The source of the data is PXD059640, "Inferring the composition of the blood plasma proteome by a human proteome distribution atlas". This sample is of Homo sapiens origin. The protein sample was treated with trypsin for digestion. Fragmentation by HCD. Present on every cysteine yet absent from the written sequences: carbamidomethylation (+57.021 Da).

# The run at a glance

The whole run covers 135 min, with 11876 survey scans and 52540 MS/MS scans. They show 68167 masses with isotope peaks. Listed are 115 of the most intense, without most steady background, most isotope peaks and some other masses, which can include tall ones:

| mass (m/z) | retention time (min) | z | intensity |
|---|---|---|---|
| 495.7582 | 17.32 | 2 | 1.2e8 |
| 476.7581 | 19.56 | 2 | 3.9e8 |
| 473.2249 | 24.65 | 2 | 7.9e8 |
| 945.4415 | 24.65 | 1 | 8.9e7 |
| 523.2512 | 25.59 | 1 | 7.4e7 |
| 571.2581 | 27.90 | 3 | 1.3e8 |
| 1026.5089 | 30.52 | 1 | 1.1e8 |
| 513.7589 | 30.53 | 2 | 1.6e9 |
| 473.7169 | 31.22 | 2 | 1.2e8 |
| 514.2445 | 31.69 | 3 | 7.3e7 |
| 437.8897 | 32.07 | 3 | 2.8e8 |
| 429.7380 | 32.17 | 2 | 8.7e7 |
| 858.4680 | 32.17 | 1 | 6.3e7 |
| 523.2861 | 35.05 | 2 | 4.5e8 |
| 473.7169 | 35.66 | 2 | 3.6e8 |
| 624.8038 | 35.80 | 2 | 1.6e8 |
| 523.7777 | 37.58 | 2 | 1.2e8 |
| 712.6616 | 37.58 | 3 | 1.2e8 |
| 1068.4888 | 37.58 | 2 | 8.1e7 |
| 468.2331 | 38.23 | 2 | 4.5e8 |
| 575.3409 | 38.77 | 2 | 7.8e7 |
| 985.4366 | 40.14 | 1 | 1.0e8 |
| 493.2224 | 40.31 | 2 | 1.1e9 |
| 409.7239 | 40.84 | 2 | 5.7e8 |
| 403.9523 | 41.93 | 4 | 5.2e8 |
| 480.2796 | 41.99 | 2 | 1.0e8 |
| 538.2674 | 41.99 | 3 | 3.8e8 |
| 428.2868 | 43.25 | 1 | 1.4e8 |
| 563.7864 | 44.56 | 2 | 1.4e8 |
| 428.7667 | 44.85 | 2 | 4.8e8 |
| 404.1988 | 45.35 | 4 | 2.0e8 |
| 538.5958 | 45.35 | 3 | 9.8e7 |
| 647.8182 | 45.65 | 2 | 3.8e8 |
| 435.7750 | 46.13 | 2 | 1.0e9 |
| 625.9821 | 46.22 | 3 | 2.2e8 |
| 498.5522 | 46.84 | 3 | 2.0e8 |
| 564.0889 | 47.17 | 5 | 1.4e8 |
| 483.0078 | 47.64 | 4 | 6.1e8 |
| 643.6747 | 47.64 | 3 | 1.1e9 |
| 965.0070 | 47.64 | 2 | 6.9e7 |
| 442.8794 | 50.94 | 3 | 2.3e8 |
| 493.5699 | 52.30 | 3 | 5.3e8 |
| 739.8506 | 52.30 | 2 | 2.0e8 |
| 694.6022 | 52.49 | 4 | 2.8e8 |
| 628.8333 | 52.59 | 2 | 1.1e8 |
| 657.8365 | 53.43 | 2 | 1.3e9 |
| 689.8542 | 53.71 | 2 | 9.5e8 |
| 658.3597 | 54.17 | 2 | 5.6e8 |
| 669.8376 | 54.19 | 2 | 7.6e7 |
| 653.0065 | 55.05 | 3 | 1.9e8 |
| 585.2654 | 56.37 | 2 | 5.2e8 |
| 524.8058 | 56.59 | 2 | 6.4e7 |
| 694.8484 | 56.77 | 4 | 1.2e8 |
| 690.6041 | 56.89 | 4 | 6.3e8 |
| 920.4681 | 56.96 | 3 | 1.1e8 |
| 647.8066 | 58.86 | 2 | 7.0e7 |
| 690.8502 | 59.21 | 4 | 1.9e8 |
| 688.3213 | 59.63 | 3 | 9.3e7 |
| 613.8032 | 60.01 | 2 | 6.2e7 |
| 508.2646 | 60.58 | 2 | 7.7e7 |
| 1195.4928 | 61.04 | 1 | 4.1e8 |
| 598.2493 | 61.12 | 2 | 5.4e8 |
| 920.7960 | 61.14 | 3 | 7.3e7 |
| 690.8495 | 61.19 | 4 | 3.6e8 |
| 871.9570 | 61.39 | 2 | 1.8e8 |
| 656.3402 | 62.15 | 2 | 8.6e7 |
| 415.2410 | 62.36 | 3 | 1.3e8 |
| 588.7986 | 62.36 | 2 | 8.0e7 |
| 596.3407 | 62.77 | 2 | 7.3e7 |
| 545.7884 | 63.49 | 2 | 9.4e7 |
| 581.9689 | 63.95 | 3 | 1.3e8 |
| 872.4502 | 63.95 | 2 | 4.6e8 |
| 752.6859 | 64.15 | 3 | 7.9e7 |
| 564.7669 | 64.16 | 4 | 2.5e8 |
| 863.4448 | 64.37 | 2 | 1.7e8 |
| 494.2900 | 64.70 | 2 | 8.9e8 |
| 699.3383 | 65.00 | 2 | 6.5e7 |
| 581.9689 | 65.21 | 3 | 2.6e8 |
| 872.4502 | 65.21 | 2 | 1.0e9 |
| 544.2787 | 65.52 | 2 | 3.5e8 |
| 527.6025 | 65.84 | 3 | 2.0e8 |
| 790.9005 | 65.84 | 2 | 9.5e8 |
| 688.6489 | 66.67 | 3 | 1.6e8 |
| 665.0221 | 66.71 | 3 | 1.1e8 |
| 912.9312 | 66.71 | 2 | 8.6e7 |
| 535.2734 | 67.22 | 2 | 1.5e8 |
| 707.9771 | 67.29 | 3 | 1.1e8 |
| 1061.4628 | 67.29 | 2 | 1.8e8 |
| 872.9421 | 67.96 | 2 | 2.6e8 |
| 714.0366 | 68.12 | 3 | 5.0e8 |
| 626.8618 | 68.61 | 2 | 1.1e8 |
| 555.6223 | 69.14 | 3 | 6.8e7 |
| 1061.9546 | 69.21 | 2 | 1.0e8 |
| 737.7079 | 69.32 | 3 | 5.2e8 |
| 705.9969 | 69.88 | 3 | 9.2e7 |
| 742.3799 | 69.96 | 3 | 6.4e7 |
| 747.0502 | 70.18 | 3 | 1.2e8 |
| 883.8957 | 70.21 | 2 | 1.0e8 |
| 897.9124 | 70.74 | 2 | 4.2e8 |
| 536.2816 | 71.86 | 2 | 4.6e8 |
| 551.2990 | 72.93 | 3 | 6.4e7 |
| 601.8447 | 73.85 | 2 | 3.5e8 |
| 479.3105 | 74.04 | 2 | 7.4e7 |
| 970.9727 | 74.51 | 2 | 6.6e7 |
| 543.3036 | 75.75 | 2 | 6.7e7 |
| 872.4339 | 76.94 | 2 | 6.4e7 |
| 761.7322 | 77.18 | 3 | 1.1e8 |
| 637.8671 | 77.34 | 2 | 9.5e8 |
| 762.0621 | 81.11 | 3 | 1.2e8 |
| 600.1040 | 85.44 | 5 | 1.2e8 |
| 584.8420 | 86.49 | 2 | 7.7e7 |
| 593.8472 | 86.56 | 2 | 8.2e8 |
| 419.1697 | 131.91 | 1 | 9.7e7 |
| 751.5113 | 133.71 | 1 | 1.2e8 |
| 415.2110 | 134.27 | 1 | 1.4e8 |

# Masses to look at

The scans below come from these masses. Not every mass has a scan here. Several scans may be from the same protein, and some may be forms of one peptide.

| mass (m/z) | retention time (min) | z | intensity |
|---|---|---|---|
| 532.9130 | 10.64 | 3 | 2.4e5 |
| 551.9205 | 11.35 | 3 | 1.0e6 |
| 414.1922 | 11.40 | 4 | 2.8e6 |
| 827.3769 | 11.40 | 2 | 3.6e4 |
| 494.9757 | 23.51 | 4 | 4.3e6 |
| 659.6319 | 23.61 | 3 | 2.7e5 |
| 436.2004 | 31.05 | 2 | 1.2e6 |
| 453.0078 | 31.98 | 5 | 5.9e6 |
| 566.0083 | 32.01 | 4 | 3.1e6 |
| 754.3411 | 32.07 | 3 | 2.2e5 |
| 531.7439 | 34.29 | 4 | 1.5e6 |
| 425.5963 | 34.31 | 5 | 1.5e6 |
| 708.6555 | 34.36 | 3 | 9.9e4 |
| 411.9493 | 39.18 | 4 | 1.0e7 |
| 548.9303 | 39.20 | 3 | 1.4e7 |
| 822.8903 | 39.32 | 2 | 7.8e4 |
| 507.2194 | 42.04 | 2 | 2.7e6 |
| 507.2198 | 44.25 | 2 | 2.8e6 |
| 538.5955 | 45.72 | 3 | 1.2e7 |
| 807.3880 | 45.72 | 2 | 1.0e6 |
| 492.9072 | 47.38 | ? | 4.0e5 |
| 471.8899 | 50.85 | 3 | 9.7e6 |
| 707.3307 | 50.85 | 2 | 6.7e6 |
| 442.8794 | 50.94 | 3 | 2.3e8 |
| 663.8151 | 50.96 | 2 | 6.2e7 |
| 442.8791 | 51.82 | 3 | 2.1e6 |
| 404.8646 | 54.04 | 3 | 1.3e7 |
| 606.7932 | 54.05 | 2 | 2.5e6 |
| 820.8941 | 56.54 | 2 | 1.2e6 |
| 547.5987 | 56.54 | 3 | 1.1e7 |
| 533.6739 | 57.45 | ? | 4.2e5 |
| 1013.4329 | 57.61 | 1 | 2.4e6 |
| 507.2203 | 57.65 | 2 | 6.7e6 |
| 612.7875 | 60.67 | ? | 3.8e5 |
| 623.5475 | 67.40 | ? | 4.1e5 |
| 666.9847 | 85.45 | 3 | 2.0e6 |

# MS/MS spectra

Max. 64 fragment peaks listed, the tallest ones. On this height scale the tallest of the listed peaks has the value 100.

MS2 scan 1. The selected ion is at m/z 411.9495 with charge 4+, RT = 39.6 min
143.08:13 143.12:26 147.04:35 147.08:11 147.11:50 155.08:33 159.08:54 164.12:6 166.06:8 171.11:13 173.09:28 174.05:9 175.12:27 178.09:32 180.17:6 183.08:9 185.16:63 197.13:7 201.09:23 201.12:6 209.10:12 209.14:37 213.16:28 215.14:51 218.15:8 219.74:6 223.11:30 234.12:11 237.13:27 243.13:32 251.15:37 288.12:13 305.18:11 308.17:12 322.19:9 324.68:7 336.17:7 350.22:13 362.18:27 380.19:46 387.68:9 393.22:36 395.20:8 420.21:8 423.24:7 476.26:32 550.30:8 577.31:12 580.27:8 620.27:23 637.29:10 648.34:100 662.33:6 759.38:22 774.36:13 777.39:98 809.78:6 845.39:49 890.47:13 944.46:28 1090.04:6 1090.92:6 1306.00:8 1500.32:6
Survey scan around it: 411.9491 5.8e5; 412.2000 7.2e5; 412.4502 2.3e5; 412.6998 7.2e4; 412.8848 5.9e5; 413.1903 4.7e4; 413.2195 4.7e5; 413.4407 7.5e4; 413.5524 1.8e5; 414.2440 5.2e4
Call: YSAELHVAHW[+31.9898]NSAK [fairly confident]
Fragment annotation: 147.11 -> y1 | 201.12 -> y2-NH3 | 218.15 -> y2 | 223.11 -> a2 | 305.18 -> y3 | 387.68 -> y6^2 | 620.27 -> y5-NH3 | 637.29 -> y5 | 662.33 -> y11^2 | 774.36 -> y6 | 845.39 -> y7 | 944.46 -> y8

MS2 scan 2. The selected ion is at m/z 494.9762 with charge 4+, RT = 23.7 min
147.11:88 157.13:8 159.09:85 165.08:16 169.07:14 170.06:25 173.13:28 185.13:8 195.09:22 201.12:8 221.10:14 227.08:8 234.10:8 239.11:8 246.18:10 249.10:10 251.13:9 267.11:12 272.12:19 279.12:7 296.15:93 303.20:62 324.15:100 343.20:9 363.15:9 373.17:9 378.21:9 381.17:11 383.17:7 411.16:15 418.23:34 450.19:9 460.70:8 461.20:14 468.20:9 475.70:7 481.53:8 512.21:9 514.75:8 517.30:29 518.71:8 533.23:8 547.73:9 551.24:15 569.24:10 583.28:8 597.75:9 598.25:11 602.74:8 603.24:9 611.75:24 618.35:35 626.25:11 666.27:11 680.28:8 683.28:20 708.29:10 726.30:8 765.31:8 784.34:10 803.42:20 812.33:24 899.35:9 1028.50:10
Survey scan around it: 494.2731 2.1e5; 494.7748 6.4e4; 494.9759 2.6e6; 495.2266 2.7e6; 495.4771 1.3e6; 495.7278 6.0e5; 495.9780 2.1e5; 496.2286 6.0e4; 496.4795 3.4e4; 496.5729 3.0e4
Call: HWGSTNEHGSEHTVDGVK [confident]
Fragment annotation: 147.11 -> y1 | 159.09 -> immonium W | 173.13 -> int(TV-CO) | 195.09 -> int(HG) | 201.12 -> int(TV) | 221.10 -> int(HT-H2O) | 239.11 -> int(HT) | 246.18 -> y2 | 249.10 -> int(EH-H2O) | 267.11 -> int(EH) | 272.12 -> int(VDG) | 296.15 -> a2 | 303.20 -> y3 | 324.15 -> b2 | 363.15 -> b3-H2O | 373.17 -> int(TVDG) | 378.21 -> y7^2 | 381.17 -> b3 | 411.16 -> int(EHGS) | 418.23 -> y4 | 450.19 -> b4-H2O | 468.20 -> b4 | 514.75 -> y10^2 | 517.30 -> y5 | 551.24 -> b5-H2O | 583.28 -> y11^2 | 602.74 -> b11-H2O^2 | 603.24 -> b11-H2O^2 iso1 | 611.75 -> b11^2 | 618.35 -> y6 | 683.28 -> b6 | 784.34 -> a7 | 812.33 -> b7 | 1028.50 -> y10

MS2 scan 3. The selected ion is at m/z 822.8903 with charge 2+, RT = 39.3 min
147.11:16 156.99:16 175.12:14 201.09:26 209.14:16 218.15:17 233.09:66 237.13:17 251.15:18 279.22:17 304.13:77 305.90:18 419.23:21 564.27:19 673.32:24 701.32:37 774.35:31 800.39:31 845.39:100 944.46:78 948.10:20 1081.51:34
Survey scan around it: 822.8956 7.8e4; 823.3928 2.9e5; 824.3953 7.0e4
The same neutral mass as scan 1, in a different charge state and at about the same time. The peaks in common include that scan's y1, y2, y6, y7 and y8.
Call: YSAELHVAHW[+31.9898]NSAK [fairly confident]
Fragment annotation: 147.11 -> y1 | 201.09 -> int(AE) | 209.14 -> int(HV-CO) | 218.15 -> y2 | 233.09 -> b2-H2O | 237.13 -> int(HV) | 251.15 -> int(LH) | 304.13 -> b3-H2O | 419.23 -> y4 | 564.27 -> b5 | 701.32 -> b6 | 774.35 -> y6 | 800.39 -> b7 | 845.39 -> y7 | 944.46 -> y8 | 1081.51 -> y9

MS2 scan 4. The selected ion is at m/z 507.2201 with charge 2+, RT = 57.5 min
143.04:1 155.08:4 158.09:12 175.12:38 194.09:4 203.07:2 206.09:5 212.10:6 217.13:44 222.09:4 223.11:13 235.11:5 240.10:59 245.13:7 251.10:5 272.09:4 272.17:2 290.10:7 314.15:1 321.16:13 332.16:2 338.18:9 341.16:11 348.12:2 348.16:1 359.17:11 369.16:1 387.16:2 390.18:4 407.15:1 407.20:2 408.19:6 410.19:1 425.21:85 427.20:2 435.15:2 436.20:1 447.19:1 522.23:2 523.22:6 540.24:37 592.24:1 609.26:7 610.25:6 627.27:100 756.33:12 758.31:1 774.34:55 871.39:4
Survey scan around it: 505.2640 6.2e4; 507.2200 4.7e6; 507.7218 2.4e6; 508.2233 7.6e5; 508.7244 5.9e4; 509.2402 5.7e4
Call: [+27.9949]-GGPFSDSYR [fairly confident]
Fragment annotation: 143.04 -> b2 | 155.08 -> int(GP) | 158.09 -> y1-NH3 | 175.12 -> y1 | 203.07 -> int(SD) | 212.10 -> a3 | 217.13 -> int(PF-CO) | 222.09 -> b3-H2O | 223.11 -> int(SY-CO) | 235.11 -> int(FS) | 240.10 -> b3 | 245.13 -> int(PF) | 251.10 -> int(SY) | 272.09 -> int(SDS-H2O) | 290.10 -> int(SDS) | 321.16 -> y2-NH3 | 332.16 -> int(PFS) | 338.18 -> y2 | 359.17 -> a4 | 369.16 -> b4-H2O | 387.16 -> b4 | 407.20 -> y3-H2O | 408.19 -> y3-NH3 | 425.21 -> y3 | 427.20 -> y7-H2O^2 | 436.20 -> y7^2 | 447.19 -> int(PFSD) | 522.23 -> y4-H2O | 523.22 -> y4-NH3 | 540.24 -> y4 | 609.26 -> y5-H2O | 610.25 -> y5-NH3 | 627.27 -> y5 | 756.33 -> y6-H2O | 774.34 -> y6 | 871.39 -> y7

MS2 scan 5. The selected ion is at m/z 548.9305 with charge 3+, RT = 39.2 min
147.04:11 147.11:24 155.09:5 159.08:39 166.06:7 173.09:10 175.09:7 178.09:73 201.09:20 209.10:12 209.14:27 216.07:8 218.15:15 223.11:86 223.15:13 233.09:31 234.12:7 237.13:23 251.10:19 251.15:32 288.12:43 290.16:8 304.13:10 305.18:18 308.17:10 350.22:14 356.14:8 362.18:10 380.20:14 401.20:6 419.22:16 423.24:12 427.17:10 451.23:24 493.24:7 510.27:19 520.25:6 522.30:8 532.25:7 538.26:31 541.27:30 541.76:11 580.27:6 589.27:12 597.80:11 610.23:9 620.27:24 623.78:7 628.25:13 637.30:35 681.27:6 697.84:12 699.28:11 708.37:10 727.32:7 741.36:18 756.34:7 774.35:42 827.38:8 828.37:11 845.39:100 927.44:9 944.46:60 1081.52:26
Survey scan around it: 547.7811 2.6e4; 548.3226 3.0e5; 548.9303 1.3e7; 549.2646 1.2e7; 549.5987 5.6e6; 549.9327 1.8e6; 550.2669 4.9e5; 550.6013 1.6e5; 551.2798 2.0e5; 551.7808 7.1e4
Same neutral mass as scan 1, at another charge and at about the same time. Shared peaks include scan 1's y1, y2, y3, y5, y6, y7 and y8.
Call: YSAELHVAHW[+31.9898]NSAK [fairly confident]
Fragment annotation: 147.11 -> y1 | 159.08 -> int(SA) | 173.09 -> int(AE-CO) | 201.09 -> int(AE) | 209.10 -> int(AH) | 209.14 -> int(HV-CO) | 218.15 -> y2 | 223.11 -> a2 | 223.15 -> int(LH-CO) | 233.09 -> b2-H2O | 237.13 -> int(HV) | 251.10 -> b2 | 251.15 -> int(LH) | 288.12 -> int(SAE) | 304.13 -> b3-H2O | 305.18 -> y3 | 308.17 -> int(HVA) | 350.22 -> int(LHV) | 356.14 -> int(HW[+31.9898]) | 362.18 -> int(ELH-H2O) | 380.20 -> int(ELH) | 401.20 -> int(SAEL) | 419.22 -> y4 | 427.17 -> int(AHW[+31.9898]) | 451.23 -> int(AELH) | 597.80 -> y10^2 | 620.27 -> y5-NH3 | 637.30 -> y5 | 697.84 -> y12^2 | 741.36 -> y13^2 | 756.34 -> y6-H2O | 774.35 -> y6 | 827.38 -> y7-H2O | 828.37 -> y7-NH3 | 845.39 -> y7 | 927.44 -> y8-NH3 | 944.46 -> y8 | 1081.52 -> y9

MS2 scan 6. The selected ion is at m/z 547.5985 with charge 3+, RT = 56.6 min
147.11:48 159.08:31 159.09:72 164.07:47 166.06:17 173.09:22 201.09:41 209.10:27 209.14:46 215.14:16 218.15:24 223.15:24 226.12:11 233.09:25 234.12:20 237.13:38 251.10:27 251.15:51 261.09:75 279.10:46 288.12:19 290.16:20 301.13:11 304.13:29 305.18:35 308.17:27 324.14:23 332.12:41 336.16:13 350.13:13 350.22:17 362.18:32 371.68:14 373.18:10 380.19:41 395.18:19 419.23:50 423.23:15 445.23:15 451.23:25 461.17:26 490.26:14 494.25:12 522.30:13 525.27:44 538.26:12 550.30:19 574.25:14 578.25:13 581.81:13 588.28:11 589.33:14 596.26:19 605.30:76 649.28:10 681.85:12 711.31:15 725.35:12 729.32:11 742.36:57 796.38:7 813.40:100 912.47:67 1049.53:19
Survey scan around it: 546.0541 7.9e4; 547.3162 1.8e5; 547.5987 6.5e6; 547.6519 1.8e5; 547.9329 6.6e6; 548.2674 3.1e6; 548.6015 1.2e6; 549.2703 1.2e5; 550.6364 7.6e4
Against scan 3, the neutral mass is about 3.99 Da lighter. Shared peaks include scan 3's y1, y2 and y4.
Call: [+27.9949]-YSAELHVAHWNSAK [leaning] / YS[+27.9949]AELHVAHWNSAK [doubtful]
Too few site-determining ions to place the modification firmly.
Fragment annotation for the leading candidate: 147.11 -> y1 | 159.08 -> int(SA) | 159.09 -> immonium W | 164.07 -> a1 | 173.09 -> int(AE-CO) | 201.09 -> int(AE) | 209.10 -> int(AH) | 209.14 -> int(HV-CO) | 218.15 -> y2 | 223.15 -> int(LH-CO) | 237.13 -> int(HV) | 251.10 -> a2 | 251.15 -> int(LH) | 261.09 -> b2-H2O | 279.10 -> b2 | 288.12 -> int(SAE) | 301.13 -> int(WN) | 305.18 -> y3 | 308.17 -> int(HVA) | 324.14 -> int(HW) | 332.12 -> b3-H2O | 350.13 -> b3 | 350.22 -> int(LHV) | 362.18 -> int(ELH-H2O) | 371.68 -> y6^2 | 380.19 -> int(ELH) | 395.18 -> int(AHW) | 419.23 -> y4 | 445.23 -> int(HVAH) | 451.23 -> int(AELH) | 461.17 -> b4-H2O | 494.25 -> int(VAHW) | 525.27 -> y9^2 | 574.25 -> b5-H2O | 581.81 -> y10^2 | 588.28 -> y5-NH3 | 605.30 -> y5 | 681.85 -> y12^2 | 711.31 -> b6-H2O | 729.32 -> b6 | 742.36 -> y6 | 796.38 -> y7-NH3 | 813.40 -> y7 | 912.47 -> y8 | 1049.53 -> y9

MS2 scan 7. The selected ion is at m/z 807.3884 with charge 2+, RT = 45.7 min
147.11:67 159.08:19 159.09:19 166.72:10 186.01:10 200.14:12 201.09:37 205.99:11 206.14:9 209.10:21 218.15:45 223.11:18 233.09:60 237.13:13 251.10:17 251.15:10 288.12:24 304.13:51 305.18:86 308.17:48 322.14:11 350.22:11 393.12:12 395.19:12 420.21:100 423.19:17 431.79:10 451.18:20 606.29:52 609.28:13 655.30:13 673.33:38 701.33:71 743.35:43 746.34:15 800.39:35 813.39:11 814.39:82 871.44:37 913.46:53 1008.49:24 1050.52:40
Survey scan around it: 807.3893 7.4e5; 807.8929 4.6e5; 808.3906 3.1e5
Relative to scan 3, the neutral mass is about 31.00 Da lighter. Recurring here: that scan's b6, b7, y1 and y2. Moved by the same mass: scan 3's y6 to 743.35, y7 to 814.39, y8 to 913.46, y9 to 1050.52.
Call: YSAELHVAHWN[+0.9840]SAK [confident]
Fragment annotation: 147.11 -> y1 | 159.08 -> int(SA) | 159.09 -> immonium W | 200.14 -> y2-H2O | 201.09 -> int(AE) | 209.10 -> int(AH) | 218.15 -> y2 | 223.11 -> a2 | 233.09 -> b2-H2O | 237.13 -> int(HV) | 251.10 -> b2 | 251.15 -> int(LH) | 288.12 -> int(SAE) | 304.13 -> b3-H2O | 305.18 -> y3 | 308.17 -> int(HVA) | 322.14 -> b3 | 350.22 -> int(LHV) | 420.21 -> y4 | 423.19 -> a4 | 451.18 -> b4 | 606.29 -> y5 | 655.30 -> b11^2 | 673.33 -> y12-H2O^2 | 701.33 -> b6 | 743.35 -> y6 | 800.39 -> b7 | 814.39 -> y7 | 871.44 -> b8 | 913.46 -> y8 | 1008.49 -> b9 | 1050.52 -> y9

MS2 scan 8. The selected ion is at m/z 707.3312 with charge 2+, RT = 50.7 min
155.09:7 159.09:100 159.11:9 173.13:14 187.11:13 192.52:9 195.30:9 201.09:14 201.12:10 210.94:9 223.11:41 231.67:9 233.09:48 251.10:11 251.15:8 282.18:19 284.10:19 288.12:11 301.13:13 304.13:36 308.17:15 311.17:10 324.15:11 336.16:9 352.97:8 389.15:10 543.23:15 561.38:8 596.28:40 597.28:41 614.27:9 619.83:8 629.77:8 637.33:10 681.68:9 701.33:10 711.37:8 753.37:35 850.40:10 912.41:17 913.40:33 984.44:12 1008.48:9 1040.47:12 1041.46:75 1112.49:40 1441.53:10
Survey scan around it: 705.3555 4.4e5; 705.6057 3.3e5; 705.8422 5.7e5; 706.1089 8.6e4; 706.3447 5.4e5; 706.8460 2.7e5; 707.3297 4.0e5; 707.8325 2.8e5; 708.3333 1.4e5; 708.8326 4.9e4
Compared with scan 7, the neutral mass is about 200.11 Da lighter. Recurring here: that scan's b2, b6 and b9. Moved by the same mass: that scan's y6 to 543.23 (y4 here), y7 to 614.27 (y5 here), y9 to 850.40 (y7 here).
Call: YSAELHVAHWNS [confident]
Fragment annotation: 159.09 -> immonium W | 223.11 -> a2 | 233.09 -> b2-H2O | 251.10 -> b2 | 288.12 -> int(SAE) | 304.13 -> b3-H2O | 308.17 -> int(HVA) | 389.15 -> y3-NH3 | 543.23 -> y4 | 614.27 -> y5 | 701.33 -> b6 | 850.40 -> y7 | 1008.48 -> b9

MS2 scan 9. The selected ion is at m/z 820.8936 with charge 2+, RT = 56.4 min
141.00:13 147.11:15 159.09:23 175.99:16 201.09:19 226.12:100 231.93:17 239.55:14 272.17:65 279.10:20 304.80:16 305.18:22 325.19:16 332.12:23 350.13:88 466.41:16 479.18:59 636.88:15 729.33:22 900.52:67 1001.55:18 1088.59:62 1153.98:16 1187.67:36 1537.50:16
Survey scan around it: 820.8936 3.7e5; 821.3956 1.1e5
Call: [+27.9949]-YSAELHVAHWNSAK [doubtful]
Fragment annotation: 147.11 -> y1 | 159.09 -> immonium W | 279.10 -> b2 | 305.18 -> y3 | 332.12 -> b3-H2O | 350.13 -> b3 | 479.18 -> b4

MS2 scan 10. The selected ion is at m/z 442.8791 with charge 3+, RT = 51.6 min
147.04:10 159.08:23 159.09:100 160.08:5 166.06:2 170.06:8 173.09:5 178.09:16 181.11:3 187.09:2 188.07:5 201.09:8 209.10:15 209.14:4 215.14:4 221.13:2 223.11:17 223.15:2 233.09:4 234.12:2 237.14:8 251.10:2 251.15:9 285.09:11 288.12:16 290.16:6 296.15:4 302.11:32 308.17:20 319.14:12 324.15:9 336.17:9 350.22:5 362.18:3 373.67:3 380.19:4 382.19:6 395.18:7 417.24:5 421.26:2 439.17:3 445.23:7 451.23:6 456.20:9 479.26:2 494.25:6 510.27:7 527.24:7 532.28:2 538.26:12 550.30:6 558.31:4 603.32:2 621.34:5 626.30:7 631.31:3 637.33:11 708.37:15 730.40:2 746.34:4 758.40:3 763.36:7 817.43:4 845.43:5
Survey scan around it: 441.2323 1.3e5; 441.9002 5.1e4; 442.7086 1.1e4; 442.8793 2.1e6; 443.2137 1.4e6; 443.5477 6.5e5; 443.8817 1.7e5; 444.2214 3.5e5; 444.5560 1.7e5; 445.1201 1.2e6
Against scan 8, this peptide measures about 87.03 Da lighter. The peaks in common include that scan's b2. Moved by the same mass: that scan's y4 to 456.20 (y3 here), y5 to 527.24 (y4 here), y7 to 763.36 (y6 here).
Call: YSAELHVAHWN [confident]
Fragment annotation: 159.09 -> immonium W | 223.11 -> a2 | 233.09 -> b2-H2O | 251.10 -> b2 | 288.12 -> int(SAE) | 302.11 -> y2-NH3 | 308.17 -> int(HVA) | 319.14 -> y2 | 350.22 -> int(LHV) | 373.67 -> y6-NH3^2 | 380.19 -> int(ELH) | 382.19 -> y6^2 | 395.18 -> int(AHW) | 421.26 -> int(LHVA) | 439.17 -> y3-NH3 | 445.23 -> int(HVAH) | 451.23 -> int(AELH) | 456.20 -> y3 | 479.26 -> int(ELHV) | 494.25 -> y8-H2O^2 | 527.24 -> y4 | 626.30 -> y5 | 746.34 -> y6-NH3 | 763.36 -> y6

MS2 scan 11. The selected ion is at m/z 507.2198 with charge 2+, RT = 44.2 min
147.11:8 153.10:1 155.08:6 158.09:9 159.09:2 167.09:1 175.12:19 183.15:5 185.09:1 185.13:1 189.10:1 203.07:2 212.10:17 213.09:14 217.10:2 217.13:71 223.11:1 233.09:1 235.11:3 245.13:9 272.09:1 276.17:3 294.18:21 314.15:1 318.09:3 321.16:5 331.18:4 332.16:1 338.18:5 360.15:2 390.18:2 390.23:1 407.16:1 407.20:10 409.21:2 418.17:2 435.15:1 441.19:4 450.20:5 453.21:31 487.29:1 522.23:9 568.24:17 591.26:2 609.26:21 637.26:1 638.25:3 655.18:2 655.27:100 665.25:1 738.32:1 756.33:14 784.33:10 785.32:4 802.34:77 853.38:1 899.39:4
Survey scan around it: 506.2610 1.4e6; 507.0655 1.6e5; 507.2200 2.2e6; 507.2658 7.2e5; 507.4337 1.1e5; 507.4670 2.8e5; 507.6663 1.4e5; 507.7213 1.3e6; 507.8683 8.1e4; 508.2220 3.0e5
Call: GGPFSDS[+27.9949]YR [fairly confident]
Fragment annotation: 155.08 -> int(GP) | 158.09 -> y1-NH3 | 175.12 -> y1 | 203.07 -> int(SD) | 212.10 -> b3 | 217.10 -> int(FS-H2O) | 217.13 -> int(PF-CO) | 235.11 -> int(FS) | 245.13 -> int(PF) | 314.15 -> int(PFS-H2O) | 318.09 -> int(SDS[+27.9949]) | 321.16 -> y2-NH3 | 332.16 -> int(PFS) | 338.18 -> y2 | 441.19 -> y7-H2O^2 | 450.20 -> y7^2 | 453.21 -> y3 | 568.24 -> y4 | 637.26 -> y5-H2O | 638.25 -> y5-NH3 | 655.27 -> y5 | 784.33 -> y6-H2O | 785.32 -> y6-NH3 | 802.34 -> y6 | 899.39 -> y7

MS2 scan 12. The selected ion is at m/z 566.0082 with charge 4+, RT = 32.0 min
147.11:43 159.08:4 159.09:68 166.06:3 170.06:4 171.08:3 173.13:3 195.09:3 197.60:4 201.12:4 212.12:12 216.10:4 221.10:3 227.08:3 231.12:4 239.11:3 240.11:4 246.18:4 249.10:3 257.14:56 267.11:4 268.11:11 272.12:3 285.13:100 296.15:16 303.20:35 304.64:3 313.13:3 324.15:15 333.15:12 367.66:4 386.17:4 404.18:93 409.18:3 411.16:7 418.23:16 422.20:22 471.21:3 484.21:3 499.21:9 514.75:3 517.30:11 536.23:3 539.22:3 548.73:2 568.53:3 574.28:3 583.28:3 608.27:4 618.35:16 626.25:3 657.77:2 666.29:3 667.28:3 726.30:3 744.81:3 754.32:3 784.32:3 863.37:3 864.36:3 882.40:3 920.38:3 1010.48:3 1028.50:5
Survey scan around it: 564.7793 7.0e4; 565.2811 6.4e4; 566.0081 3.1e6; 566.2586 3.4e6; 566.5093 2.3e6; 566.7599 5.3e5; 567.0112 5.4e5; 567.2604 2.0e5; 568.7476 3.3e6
Against scan 2, this peptide measures about 284.13 Da heavier. The peaks in common include that scan's y2, y3, y4, y5, y6, y10, y10^2 and y11^2. Shifted by that mass: that scan's b2 to 608.27 (b4 here).
Call: HFHWGSTNEHGSEHTVDGVK [confident]
Fragment annotation: 147.11 -> y1 | 159.09 -> immonium W | 173.13 -> int(TV-CO) | 195.09 -> int(HG) | 201.12 -> int(TV) | 216.10 -> int(TN) | 221.10 -> int(HT-H2O) | 239.11 -> int(HT) | 246.18 -> y2 | 249.10 -> int(EH-H2O) | 257.14 -> a2 | 267.11 -> int(EH) | 272.12 -> int(VDG) | 285.13 -> b2 | 303.20 -> y3 | 304.64 -> b4^2 | 324.15 -> b5-H2O^2 | 333.15 -> b5^2 | 367.66 -> b6-H2O^2 | 404.18 -> b3-H2O | 411.16 -> int(EHGS) | 418.23 -> y4 | 422.20 -> b3 | 484.21 -> b8^2 | 514.75 -> y10^2 | 517.30 -> y5 | 548.73 -> b9^2 | 574.28 -> y11-H2O^2 | 583.28 -> y11^2 | 608.27 -> b4 | 618.35 -> y6 | 744.81 -> b13-H2O^2 | 1010.48 -> y10-H2O | 1028.50 -> y10

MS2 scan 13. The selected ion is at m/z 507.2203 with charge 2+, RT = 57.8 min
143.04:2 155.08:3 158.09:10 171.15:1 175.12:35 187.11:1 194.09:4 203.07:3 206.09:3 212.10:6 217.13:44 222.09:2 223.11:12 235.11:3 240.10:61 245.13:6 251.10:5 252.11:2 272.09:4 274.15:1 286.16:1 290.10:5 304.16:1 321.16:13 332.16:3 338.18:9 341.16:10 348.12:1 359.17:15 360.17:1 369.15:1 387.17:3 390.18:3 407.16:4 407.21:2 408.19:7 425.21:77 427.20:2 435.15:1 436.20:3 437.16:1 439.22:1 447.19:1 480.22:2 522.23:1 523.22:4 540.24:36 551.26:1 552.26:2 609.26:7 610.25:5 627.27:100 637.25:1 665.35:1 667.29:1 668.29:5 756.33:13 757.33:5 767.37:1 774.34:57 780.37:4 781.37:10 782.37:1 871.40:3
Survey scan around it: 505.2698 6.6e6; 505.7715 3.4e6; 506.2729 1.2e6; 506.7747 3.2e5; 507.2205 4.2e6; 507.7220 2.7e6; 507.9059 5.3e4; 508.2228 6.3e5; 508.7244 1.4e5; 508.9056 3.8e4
Same precursor as scan 4 and at about the same time. Shared peaks include scan 4's y1, y2, y3, y4, y5, y6, y7 and y7^2.
Call: [+27.9949]-GGPFSDSYR [fairly confident]
Fragment annotation: 143.04 -> b2 | 155.08 -> int(GP) | 158.09 -> y1-NH3 | 175.12 -> y1 | 203.07 -> int(SD) | 212.10 -> a3 | 217.13 -> int(PF-CO) | 222.09 -> b3-H2O | 223.11 -> int(SY-CO) | 235.11 -> int(FS) | 240.10 -> b3 | 245.13 -> int(PF) | 251.10 -> int(SY) | 272.09 -> int(SDS-H2O) | 290.10 -> int(SDS) | 321.16 -> y2-NH3 | 332.16 -> int(PFS) | 338.18 -> y2 | 359.17 -> a4 | 369.15 -> b4-H2O | 387.17 -> b4 | 407.21 -> y3-H2O | 408.19 -> y3-NH3 | 425.21 -> y3 | 427.20 -> y7-H2O^2 | 436.20 -> y7^2 | 522.23 -> y4-H2O | 523.22 -> y4-NH3 | 540.24 -> y4 | 609.26 -> y5-H2O | 610.25 -> y5-NH3 | 627.27 -> y5 | 756.33 -> y6-H2O | 774.34 -> y6 | 871.40 -> y7

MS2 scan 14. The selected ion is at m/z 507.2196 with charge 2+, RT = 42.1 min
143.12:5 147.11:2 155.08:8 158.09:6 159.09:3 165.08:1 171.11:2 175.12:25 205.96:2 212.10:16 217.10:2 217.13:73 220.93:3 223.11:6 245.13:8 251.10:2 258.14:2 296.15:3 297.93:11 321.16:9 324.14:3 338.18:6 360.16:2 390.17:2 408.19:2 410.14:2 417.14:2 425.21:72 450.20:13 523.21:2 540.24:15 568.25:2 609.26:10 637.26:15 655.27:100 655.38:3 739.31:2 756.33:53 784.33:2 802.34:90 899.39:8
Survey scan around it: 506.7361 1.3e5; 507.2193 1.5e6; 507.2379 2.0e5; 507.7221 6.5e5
The same precursor as scan 11, but 2 min earlier. A modification may sit on another residue here, which would move the fragments between the two sites. Recurring here: scan 11's b3, y1, y2, y5, y6, y7 and y7^2.
Call: GGPFS[+27.9949]DSYR [fairly confident]
Fragment annotation: 155.08 -> int(GP) | 158.09 -> y1-NH3 | 175.12 -> y1 | 212.10 -> b3 | 217.13 -> int(PF-CO) | 223.11 -> int(SY-CO) | 245.13 -> int(PF) | 251.10 -> int(SY) | 321.16 -> y2-NH3 | 338.18 -> y2 | 360.16 -> int(PFS[+27.9949]) | 408.19 -> y3-NH3 | 425.21 -> y3 | 450.20 -> y7^2 | 523.21 -> y4-NH3 | 540.24 -> y4 | 637.26 -> y5-H2O | 655.27 -> y5 | 784.33 -> y6-H2O | 802.34 -> y6 | 899.39 -> y7

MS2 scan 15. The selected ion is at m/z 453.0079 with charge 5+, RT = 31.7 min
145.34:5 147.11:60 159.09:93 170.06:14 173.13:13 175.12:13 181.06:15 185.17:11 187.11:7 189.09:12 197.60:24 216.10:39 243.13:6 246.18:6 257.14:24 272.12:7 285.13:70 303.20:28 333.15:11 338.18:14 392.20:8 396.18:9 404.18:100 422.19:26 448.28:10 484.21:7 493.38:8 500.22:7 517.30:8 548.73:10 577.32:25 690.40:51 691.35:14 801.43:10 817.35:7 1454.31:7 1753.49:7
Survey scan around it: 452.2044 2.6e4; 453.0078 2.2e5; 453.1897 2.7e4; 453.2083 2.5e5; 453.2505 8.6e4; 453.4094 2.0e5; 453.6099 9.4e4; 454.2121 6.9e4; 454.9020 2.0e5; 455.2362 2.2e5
Same neutral mass as scan 12, in a different charge state and at about the same time. The peaks in common include scan 12's b3, b5^2, b8^2, b9^2, y1, y2, y3 and y5.
Call: HFHWGSTNEHGSEHTVDGVK [fairly confident]
Fragment annotation: 147.11 -> y1 | 159.09 -> immonium W | 189.09 -> int(ST) | 216.10 -> int(TN) | 246.18 -> y2 | 257.14 -> a2 | 272.12 -> int(VDG) | 285.13 -> b2 | 303.20 -> y3 | 333.15 -> b5^2 | 338.18 -> int(HTV) | 396.18 -> y18^5 | 404.18 -> b3-H2O | 422.19 -> b3 | 484.21 -> b8^2 | 517.30 -> y5 | 548.73 -> b9^2

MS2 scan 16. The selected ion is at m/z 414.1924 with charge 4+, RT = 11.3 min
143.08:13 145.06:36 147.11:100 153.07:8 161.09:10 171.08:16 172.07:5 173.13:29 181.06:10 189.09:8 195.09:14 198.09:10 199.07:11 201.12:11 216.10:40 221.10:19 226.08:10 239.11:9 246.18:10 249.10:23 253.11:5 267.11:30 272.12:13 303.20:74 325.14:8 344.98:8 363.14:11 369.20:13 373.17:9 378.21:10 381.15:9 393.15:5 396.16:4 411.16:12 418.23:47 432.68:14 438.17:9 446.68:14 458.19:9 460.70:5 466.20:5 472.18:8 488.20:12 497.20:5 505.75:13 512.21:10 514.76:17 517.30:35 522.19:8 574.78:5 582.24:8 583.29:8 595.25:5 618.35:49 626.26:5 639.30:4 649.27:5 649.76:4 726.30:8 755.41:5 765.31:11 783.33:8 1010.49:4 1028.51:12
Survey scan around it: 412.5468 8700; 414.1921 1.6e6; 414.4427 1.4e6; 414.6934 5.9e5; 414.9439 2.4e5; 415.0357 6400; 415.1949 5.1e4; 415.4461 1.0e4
Against scan 2, the neutral mass is about 323.14 Da lighter. The peaks in common include scan 2's y3, y4, y5, y6, y7^2, y10, y10^2 and y11^2. Moved by the same mass: scan 2's b4 to 145.06 (b2 here).
Call: GSTNEHGSEHTVDGVK [confident]
Fragment annotation: 145.06 -> b2 | 147.11 -> y1 | 161.09 -> int(ST-CO) | 171.08 -> int(ST-H2O) | 173.13 -> int(TV-CO) | 189.09 -> int(ST) | 195.09 -> int(HG) | 198.09 -> int(TN-H2O) | 201.12 -> int(TV) | 216.10 -> int(TN) | 221.10 -> int(HT-H2O) | 239.11 -> int(HT) | 246.18 -> y2 | 249.10 -> int(EH-H2O) | 267.11 -> int(EH) | 272.12 -> int(VDG) | 303.20 -> y3 | 363.14 -> int(NEH-H2O) | 369.20 -> y7-H2O^2 | 373.17 -> int(TVDG) | 378.21 -> y7^2 | 381.15 -> int(NEH) | 411.16 -> int(EHGS) | 418.23 -> y4 | 438.17 -> int(NEHG) | 505.75 -> y10-H2O^2 | 514.76 -> y10^2 | 517.30 -> y5 | 583.29 -> y11^2 | 618.35 -> y6 | 626.26 -> b6 | 639.30 -> y12-NH3^2 | 755.41 -> y7 | 1010.49 -> y10-H2O | 1028.51 -> y10

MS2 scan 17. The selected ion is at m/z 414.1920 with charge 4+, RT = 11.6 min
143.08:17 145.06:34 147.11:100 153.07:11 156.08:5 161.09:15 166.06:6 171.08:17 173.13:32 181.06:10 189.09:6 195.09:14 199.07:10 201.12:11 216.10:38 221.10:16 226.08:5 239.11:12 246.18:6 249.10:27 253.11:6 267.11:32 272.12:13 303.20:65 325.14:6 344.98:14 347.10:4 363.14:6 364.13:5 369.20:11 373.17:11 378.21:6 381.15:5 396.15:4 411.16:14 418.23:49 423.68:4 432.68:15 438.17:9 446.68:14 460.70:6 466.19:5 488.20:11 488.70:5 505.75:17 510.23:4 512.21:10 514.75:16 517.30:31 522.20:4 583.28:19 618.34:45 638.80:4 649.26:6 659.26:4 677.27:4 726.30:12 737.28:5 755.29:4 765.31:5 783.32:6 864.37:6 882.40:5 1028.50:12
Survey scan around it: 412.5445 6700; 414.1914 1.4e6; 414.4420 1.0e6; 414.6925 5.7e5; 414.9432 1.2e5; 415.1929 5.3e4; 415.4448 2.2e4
The same precursor as scan 16 and at about the same time. Shared peaks include that scan's y3, y4, y5, y6, y7^2, y10, y10^2 and y11^2.
Call: GSTNEHGSEHTVDGVK [confident]
Fragment annotation: 145.06 -> b2 | 147.11 -> y1 | 161.09 -> int(ST-CO) | 171.08 -> int(ST-H2O) | 173.13 -> int(TV-CO) | 189.09 -> int(ST) | 195.09 -> int(HG) | 201.12 -> int(TV) | 216.10 -> int(TN) | 221.10 -> int(HT-H2O) | 239.11 -> int(HT) | 246.18 -> y2 | 249.10 -> int(EH-H2O) | 267.11 -> int(EH) | 272.12 -> int(VDG) | 303.20 -> y3 | 363.14 -> int(NEH-H2O) | 369.20 -> y7-H2O^2 | 373.17 -> int(TVDG) | 378.21 -> y7^2 | 381.15 -> int(NEH) | 411.16 -> int(EHGS) | 418.23 -> y4 | 438.17 -> int(NEHG) | 505.75 -> y10-H2O^2 | 514.75 -> y10^2 | 517.30 -> y5 | 583.28 -> y11^2 | 618.34 -> y6 | 638.80 -> y12-H2O^2 | 1028.50 -> y10

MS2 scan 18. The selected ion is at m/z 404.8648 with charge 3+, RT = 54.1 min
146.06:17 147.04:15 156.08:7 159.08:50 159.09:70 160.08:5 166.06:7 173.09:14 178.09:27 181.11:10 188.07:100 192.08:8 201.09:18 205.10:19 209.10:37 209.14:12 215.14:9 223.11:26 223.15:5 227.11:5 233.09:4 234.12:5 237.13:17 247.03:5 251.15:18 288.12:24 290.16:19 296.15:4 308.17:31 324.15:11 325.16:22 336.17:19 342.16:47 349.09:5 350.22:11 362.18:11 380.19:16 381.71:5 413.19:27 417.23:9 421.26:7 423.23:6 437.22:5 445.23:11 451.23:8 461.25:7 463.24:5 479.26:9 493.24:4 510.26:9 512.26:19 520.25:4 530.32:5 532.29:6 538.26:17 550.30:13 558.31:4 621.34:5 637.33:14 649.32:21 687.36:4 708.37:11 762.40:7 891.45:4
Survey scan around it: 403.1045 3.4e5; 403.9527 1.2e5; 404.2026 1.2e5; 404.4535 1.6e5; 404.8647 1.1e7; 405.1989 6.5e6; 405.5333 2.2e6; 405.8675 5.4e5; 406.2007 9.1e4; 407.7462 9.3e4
Relative to scan 10, this peptide measures about 114.04 Da lighter. Shifted by that mass: that scan's y2 to 205.10 (y1 here), y3 to 342.16 (y2 here), y4 to 413.19 (y3 here), y5 to 512.26 (y4 here), y6 to 649.32 (y5 here).
Call: YSAELHVAHW [confident]
Fragment annotation: 159.09 -> immonium W | 205.10 -> y1 | 223.11 -> a2 | 233.09 -> b2-H2O | 288.12 -> int(SAE) | 308.17 -> int(HVA) | 324.15 -> y2-H2O | 325.16 -> y5^2 | 342.16 -> y2 | 350.22 -> int(LHV) | 362.18 -> int(ELH-H2O) | 380.19 -> int(ELH) | 381.71 -> y6^2 | 413.19 -> y3 | 421.26 -> int(LHVA) | 437.22 -> y7-H2O^2 | 445.23 -> int(HVAH) | 451.23 -> int(AELH) | 479.26 -> int(ELHV) | 512.26 -> y4 | 649.32 -> y5 | 762.40 -> y6 | 891.45 -> y7

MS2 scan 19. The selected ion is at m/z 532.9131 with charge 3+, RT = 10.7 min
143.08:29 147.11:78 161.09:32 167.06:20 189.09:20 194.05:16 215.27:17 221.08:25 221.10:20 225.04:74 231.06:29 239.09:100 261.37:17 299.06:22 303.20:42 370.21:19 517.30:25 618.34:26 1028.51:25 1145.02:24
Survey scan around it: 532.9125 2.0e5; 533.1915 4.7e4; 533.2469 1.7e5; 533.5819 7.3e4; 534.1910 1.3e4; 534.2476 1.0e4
Against scan 17, this peptide measures about 57.02 Da lighter. Shared peaks include that scan's y1, y3, y5, y6 and y10.
Call: STNEHGSEHTVDGVK [fairly confident]
Fragment annotation: 147.11 -> y1 | 161.09 -> a2 | 189.09 -> b2 | 303.20 -> y3 | 517.30 -> y5 | 618.34 -> y6 | 1028.51 -> y10

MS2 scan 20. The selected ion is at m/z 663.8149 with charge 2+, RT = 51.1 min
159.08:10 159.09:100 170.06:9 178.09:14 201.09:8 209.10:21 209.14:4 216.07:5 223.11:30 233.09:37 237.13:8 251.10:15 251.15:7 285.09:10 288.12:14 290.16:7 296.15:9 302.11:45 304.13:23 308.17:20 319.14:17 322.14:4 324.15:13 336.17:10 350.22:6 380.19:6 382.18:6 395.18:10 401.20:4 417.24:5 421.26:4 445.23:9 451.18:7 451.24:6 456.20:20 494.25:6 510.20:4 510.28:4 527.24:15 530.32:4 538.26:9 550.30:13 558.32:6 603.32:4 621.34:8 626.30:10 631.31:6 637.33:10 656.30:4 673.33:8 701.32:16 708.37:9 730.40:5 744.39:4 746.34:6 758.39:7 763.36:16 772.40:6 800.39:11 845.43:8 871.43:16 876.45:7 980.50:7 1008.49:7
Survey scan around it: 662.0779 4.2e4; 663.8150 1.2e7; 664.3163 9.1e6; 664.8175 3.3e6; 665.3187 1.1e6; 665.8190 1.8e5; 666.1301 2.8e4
The same neutral mass as scan 10, at another charge and at about the same time. The peaks in common include that scan's b2, y2, y3, y4, y5, y6 and y6^2.
Call: YSAELHVAHWN [confident]
Fragment annotation: 159.08 -> int(SA) | 159.09 -> immonium W | 201.09 -> int(AE) | 209.10 -> int(AH) | 209.14 -> int(HV-CO) | 223.11 -> a2 | 233.09 -> b2-H2O | 237.13 -> int(HV) | 251.10 -> b2 | 251.15 -> int(LH) | 288.12 -> int(SAE) | 296.15 -> int(HW-CO) | 302.11 -> y2-NH3 | 304.13 -> b3-H2O | 308.17 -> int(HVA) | 319.14 -> y2 | 322.14 -> b3 | 324.15 -> int(HW) | 350.22 -> int(LHV) | 380.19 -> int(ELH) | 382.18 -> y6^2 | 395.18 -> int(AHW) | 401.20 -> int(SAEL) | 421.26 -> int(LHVA) | 445.23 -> int(HVAH) | 456.20 -> y3 | 494.25 -> int(VAHW) | 527.24 -> y4 | 626.30 -> y5 | 673.33 -> a6 | 701.32 -> b6 | 746.34 -> y6-NH3 | 763.36 -> y6 | 772.40 -> a7 | 800.39 -> b7 | 871.43 -> b8 | 876.45 -> y7 | 980.50 -> a9 | 1008.49 -> b9

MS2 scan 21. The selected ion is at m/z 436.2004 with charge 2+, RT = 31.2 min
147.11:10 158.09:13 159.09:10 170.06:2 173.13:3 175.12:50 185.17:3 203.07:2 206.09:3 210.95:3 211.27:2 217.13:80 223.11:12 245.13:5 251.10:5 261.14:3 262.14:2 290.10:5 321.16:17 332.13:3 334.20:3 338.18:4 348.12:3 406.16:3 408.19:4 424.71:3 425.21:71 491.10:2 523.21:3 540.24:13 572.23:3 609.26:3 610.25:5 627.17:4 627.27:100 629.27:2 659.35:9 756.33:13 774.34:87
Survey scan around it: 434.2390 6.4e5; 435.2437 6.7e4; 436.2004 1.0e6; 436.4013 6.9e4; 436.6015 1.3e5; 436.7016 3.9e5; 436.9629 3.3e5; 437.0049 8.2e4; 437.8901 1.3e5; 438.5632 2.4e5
Against scan 14, the neutral mass is about 142.04 Da lighter. Recurring here: that scan's y1, y2, y3 and y4.
Call: PFSDSYR [confident]
Fragment annotation: 158.09 -> y1-NH3 | 175.12 -> y1 | 203.07 -> int(SD) | 217.13 -> a2 | 223.11 -> int(SY-CO) | 245.13 -> b2 | 251.10 -> int(SY) | 290.10 -> int(SDS) | 321.16 -> y2-NH3 | 338.18 -> y2 | 408.19 -> y3-NH3 | 425.21 -> y3 | 523.21 -> y4-NH3 | 540.24 -> y4 | 609.26 -> y5-H2O | 610.25 -> y5-NH3 | 627.27 -> y5 | 756.33 -> y6-H2O | 774.34 -> y6

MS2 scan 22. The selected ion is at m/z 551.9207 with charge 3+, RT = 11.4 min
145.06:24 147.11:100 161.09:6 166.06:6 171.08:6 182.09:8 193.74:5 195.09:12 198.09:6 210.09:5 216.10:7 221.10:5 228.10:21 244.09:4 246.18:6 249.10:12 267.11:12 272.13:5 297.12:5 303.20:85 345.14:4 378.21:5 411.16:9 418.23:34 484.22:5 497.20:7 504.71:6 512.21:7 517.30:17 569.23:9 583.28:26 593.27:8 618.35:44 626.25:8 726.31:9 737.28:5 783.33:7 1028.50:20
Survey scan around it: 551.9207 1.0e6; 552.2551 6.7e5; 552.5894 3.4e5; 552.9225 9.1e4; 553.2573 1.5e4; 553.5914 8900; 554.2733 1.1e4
The same neutral mass as scan 16, at another charge and at about the same time. Recurring here: scan 16's y2, y3, y4, y5, y6, y7^2, y10 and y11^2.
Call: GSTNEHGSEHTVDGVK [confident]
Fragment annotation: 145.06 -> b2 | 147.11 -> y1 | 195.09 -> int(HG) | 198.09 -> int(TN-H2O) | 216.10 -> int(TN) | 228.10 -> b3-H2O | 246.18 -> y2 | 249.10 -> int(EH-H2O) | 267.11 -> int(EH) | 303.20 -> y3 | 345.14 -> int(TNE) | 378.21 -> y7^2 | 411.16 -> int(EHGS) | 418.23 -> y4 | 517.30 -> y5 | 569.23 -> b11^2 | 583.28 -> y11^2 | 618.35 -> y6 | 626.25 -> b6 | 1028.50 -> y10

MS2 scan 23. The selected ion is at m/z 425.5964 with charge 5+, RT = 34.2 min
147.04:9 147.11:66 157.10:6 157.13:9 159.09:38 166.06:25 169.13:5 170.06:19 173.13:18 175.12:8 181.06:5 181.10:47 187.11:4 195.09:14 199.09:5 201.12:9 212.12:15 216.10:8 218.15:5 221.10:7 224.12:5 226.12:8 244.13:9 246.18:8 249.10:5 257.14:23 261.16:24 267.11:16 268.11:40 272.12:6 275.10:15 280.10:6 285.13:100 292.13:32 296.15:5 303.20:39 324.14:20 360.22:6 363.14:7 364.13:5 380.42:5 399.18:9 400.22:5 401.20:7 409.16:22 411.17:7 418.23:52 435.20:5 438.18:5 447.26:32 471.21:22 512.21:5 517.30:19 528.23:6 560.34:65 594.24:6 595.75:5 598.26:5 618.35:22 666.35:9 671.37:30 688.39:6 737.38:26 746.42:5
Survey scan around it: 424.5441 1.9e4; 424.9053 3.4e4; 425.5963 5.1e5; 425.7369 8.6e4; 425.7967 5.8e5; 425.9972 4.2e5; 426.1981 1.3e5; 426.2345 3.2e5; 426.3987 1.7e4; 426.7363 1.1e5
Relative to scan 15, the neutral mass is about 137.06 Da lighter. Shared peaks include scan 15's y1, y2, y3 and y5. Shifted by that mass: that scan's b3 to 285.13 (b2 here).
Call: FHWGSTNEHGSEHTVDGVK [confident]
Fragment annotation: 147.11 -> y1 | 157.10 -> int(GV) | 159.09 -> immonium W | 173.13 -> int(TV-CO) | 195.09 -> int(HG) | 201.12 -> int(TV) | 216.10 -> int(TN) | 246.18 -> y2 | 249.10 -> int(EH-H2O) | 257.14 -> a2 | 267.11 -> int(EH) | 272.12 -> int(VDG) | 285.13 -> b2 | 296.15 -> int(HW-CO) | 303.20 -> y3 | 324.14 -> int(HW) | 400.22 -> y4-H2O | 401.20 -> y4-NH3 | 418.23 -> y4 | 471.21 -> b3 | 517.30 -> y5 | 528.23 -> b4 | 618.35 -> y6

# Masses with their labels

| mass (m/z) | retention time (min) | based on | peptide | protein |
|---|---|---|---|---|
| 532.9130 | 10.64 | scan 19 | STNEHGSEHTVDGVK | CA1 |
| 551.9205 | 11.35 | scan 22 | GSTNEHGSEHTVDGVK | CA1 |
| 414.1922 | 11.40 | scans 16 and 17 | GSTNEHGSEHTVDGVK | CA1 |
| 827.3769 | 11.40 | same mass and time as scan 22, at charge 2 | GSTNEHGSEHTVDGVK | CA1 |
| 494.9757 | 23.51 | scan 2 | HWGSTNEHGSEHTVDGVK | CA1 |
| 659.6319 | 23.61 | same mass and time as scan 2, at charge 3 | HWGSTNEHGSEHTVDGVK | CA1 |
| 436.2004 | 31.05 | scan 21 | PFSDSYR | CA1 |
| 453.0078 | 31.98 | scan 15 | HFHWGSTNEHGSEHTVDGVK | CA1 |
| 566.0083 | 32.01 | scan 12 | HFHWGSTNEHGSEHTVDGVK | CA1 |
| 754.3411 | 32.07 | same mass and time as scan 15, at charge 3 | HFHWGSTNEHGSEHTVDGVK | CA1 |
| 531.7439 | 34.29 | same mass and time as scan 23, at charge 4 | FHWGSTNEHGSEHTVDGVK | CA1 |
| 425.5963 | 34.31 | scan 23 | FHWGSTNEHGSEHTVDGVK | CA1 |
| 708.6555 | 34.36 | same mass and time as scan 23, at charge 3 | FHWGSTNEHGSEHTVDGVK | CA1 |
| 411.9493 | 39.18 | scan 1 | YSAELHVAHW[+31.9898]NSAK | CA1 |
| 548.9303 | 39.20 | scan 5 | YSAELHVAHW[+31.9898]NSAK | CA1 |
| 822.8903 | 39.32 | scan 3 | YSAELHVAHW[+31.9898]NSAK | CA1 |
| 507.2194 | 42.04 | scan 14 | GGPFS[+27.9949]DSYR | CA1 |
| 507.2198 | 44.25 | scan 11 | GGPFSDS[+27.9949]YR | CA1 |
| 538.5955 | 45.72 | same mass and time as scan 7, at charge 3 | YSAELHVAHWN[+0.9840]SAK | CA1 |
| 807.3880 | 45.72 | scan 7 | YSAELHVAHWN[+0.9840]SAK | CA1 |
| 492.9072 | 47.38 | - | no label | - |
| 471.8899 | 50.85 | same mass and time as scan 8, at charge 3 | YSAELHVAHWNS | CA1 |
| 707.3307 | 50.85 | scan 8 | YSAELHVAHWNS | CA1 |
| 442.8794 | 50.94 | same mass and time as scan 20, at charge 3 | YSAELHVAHWN | CA1 |
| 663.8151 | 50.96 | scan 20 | YSAELHVAHWN | CA1 |
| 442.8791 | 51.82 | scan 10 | YSAELHVAHWN | CA1 |
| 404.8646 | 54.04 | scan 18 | YSAELHVAHW | CA1 |
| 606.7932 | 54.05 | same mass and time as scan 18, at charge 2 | YSAELHVAHW | CA1 |
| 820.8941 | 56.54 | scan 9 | [+27.9949]-YSAELHVAHWNSAK (only a guess) | CA1, if the peptide is right |
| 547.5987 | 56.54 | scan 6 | [+27.9949]-YSAELHVAHWNSAK (site uncertain) | CA1 |
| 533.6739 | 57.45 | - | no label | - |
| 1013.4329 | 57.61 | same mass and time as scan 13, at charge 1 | [+27.9949]-GGPFSDSYR | CA1 |
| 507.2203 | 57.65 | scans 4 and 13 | [+27.9949]-GGPFSDSYR | CA1 |
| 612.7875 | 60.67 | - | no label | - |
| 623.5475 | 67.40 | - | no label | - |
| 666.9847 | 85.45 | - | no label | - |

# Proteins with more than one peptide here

- Scans 1, 2, 3, 4, 5, 6, 7, 8, 10, 11, 12, 13, 14, 15, 16, 17, 18, 19, 20, 21, 22 and 23: 11 peptides of Carbonic anhydrase 1 (CA1, P00915). These scans cover residues 82-90 and 95-128 of its 261 residues. Scan 9 may belong here too.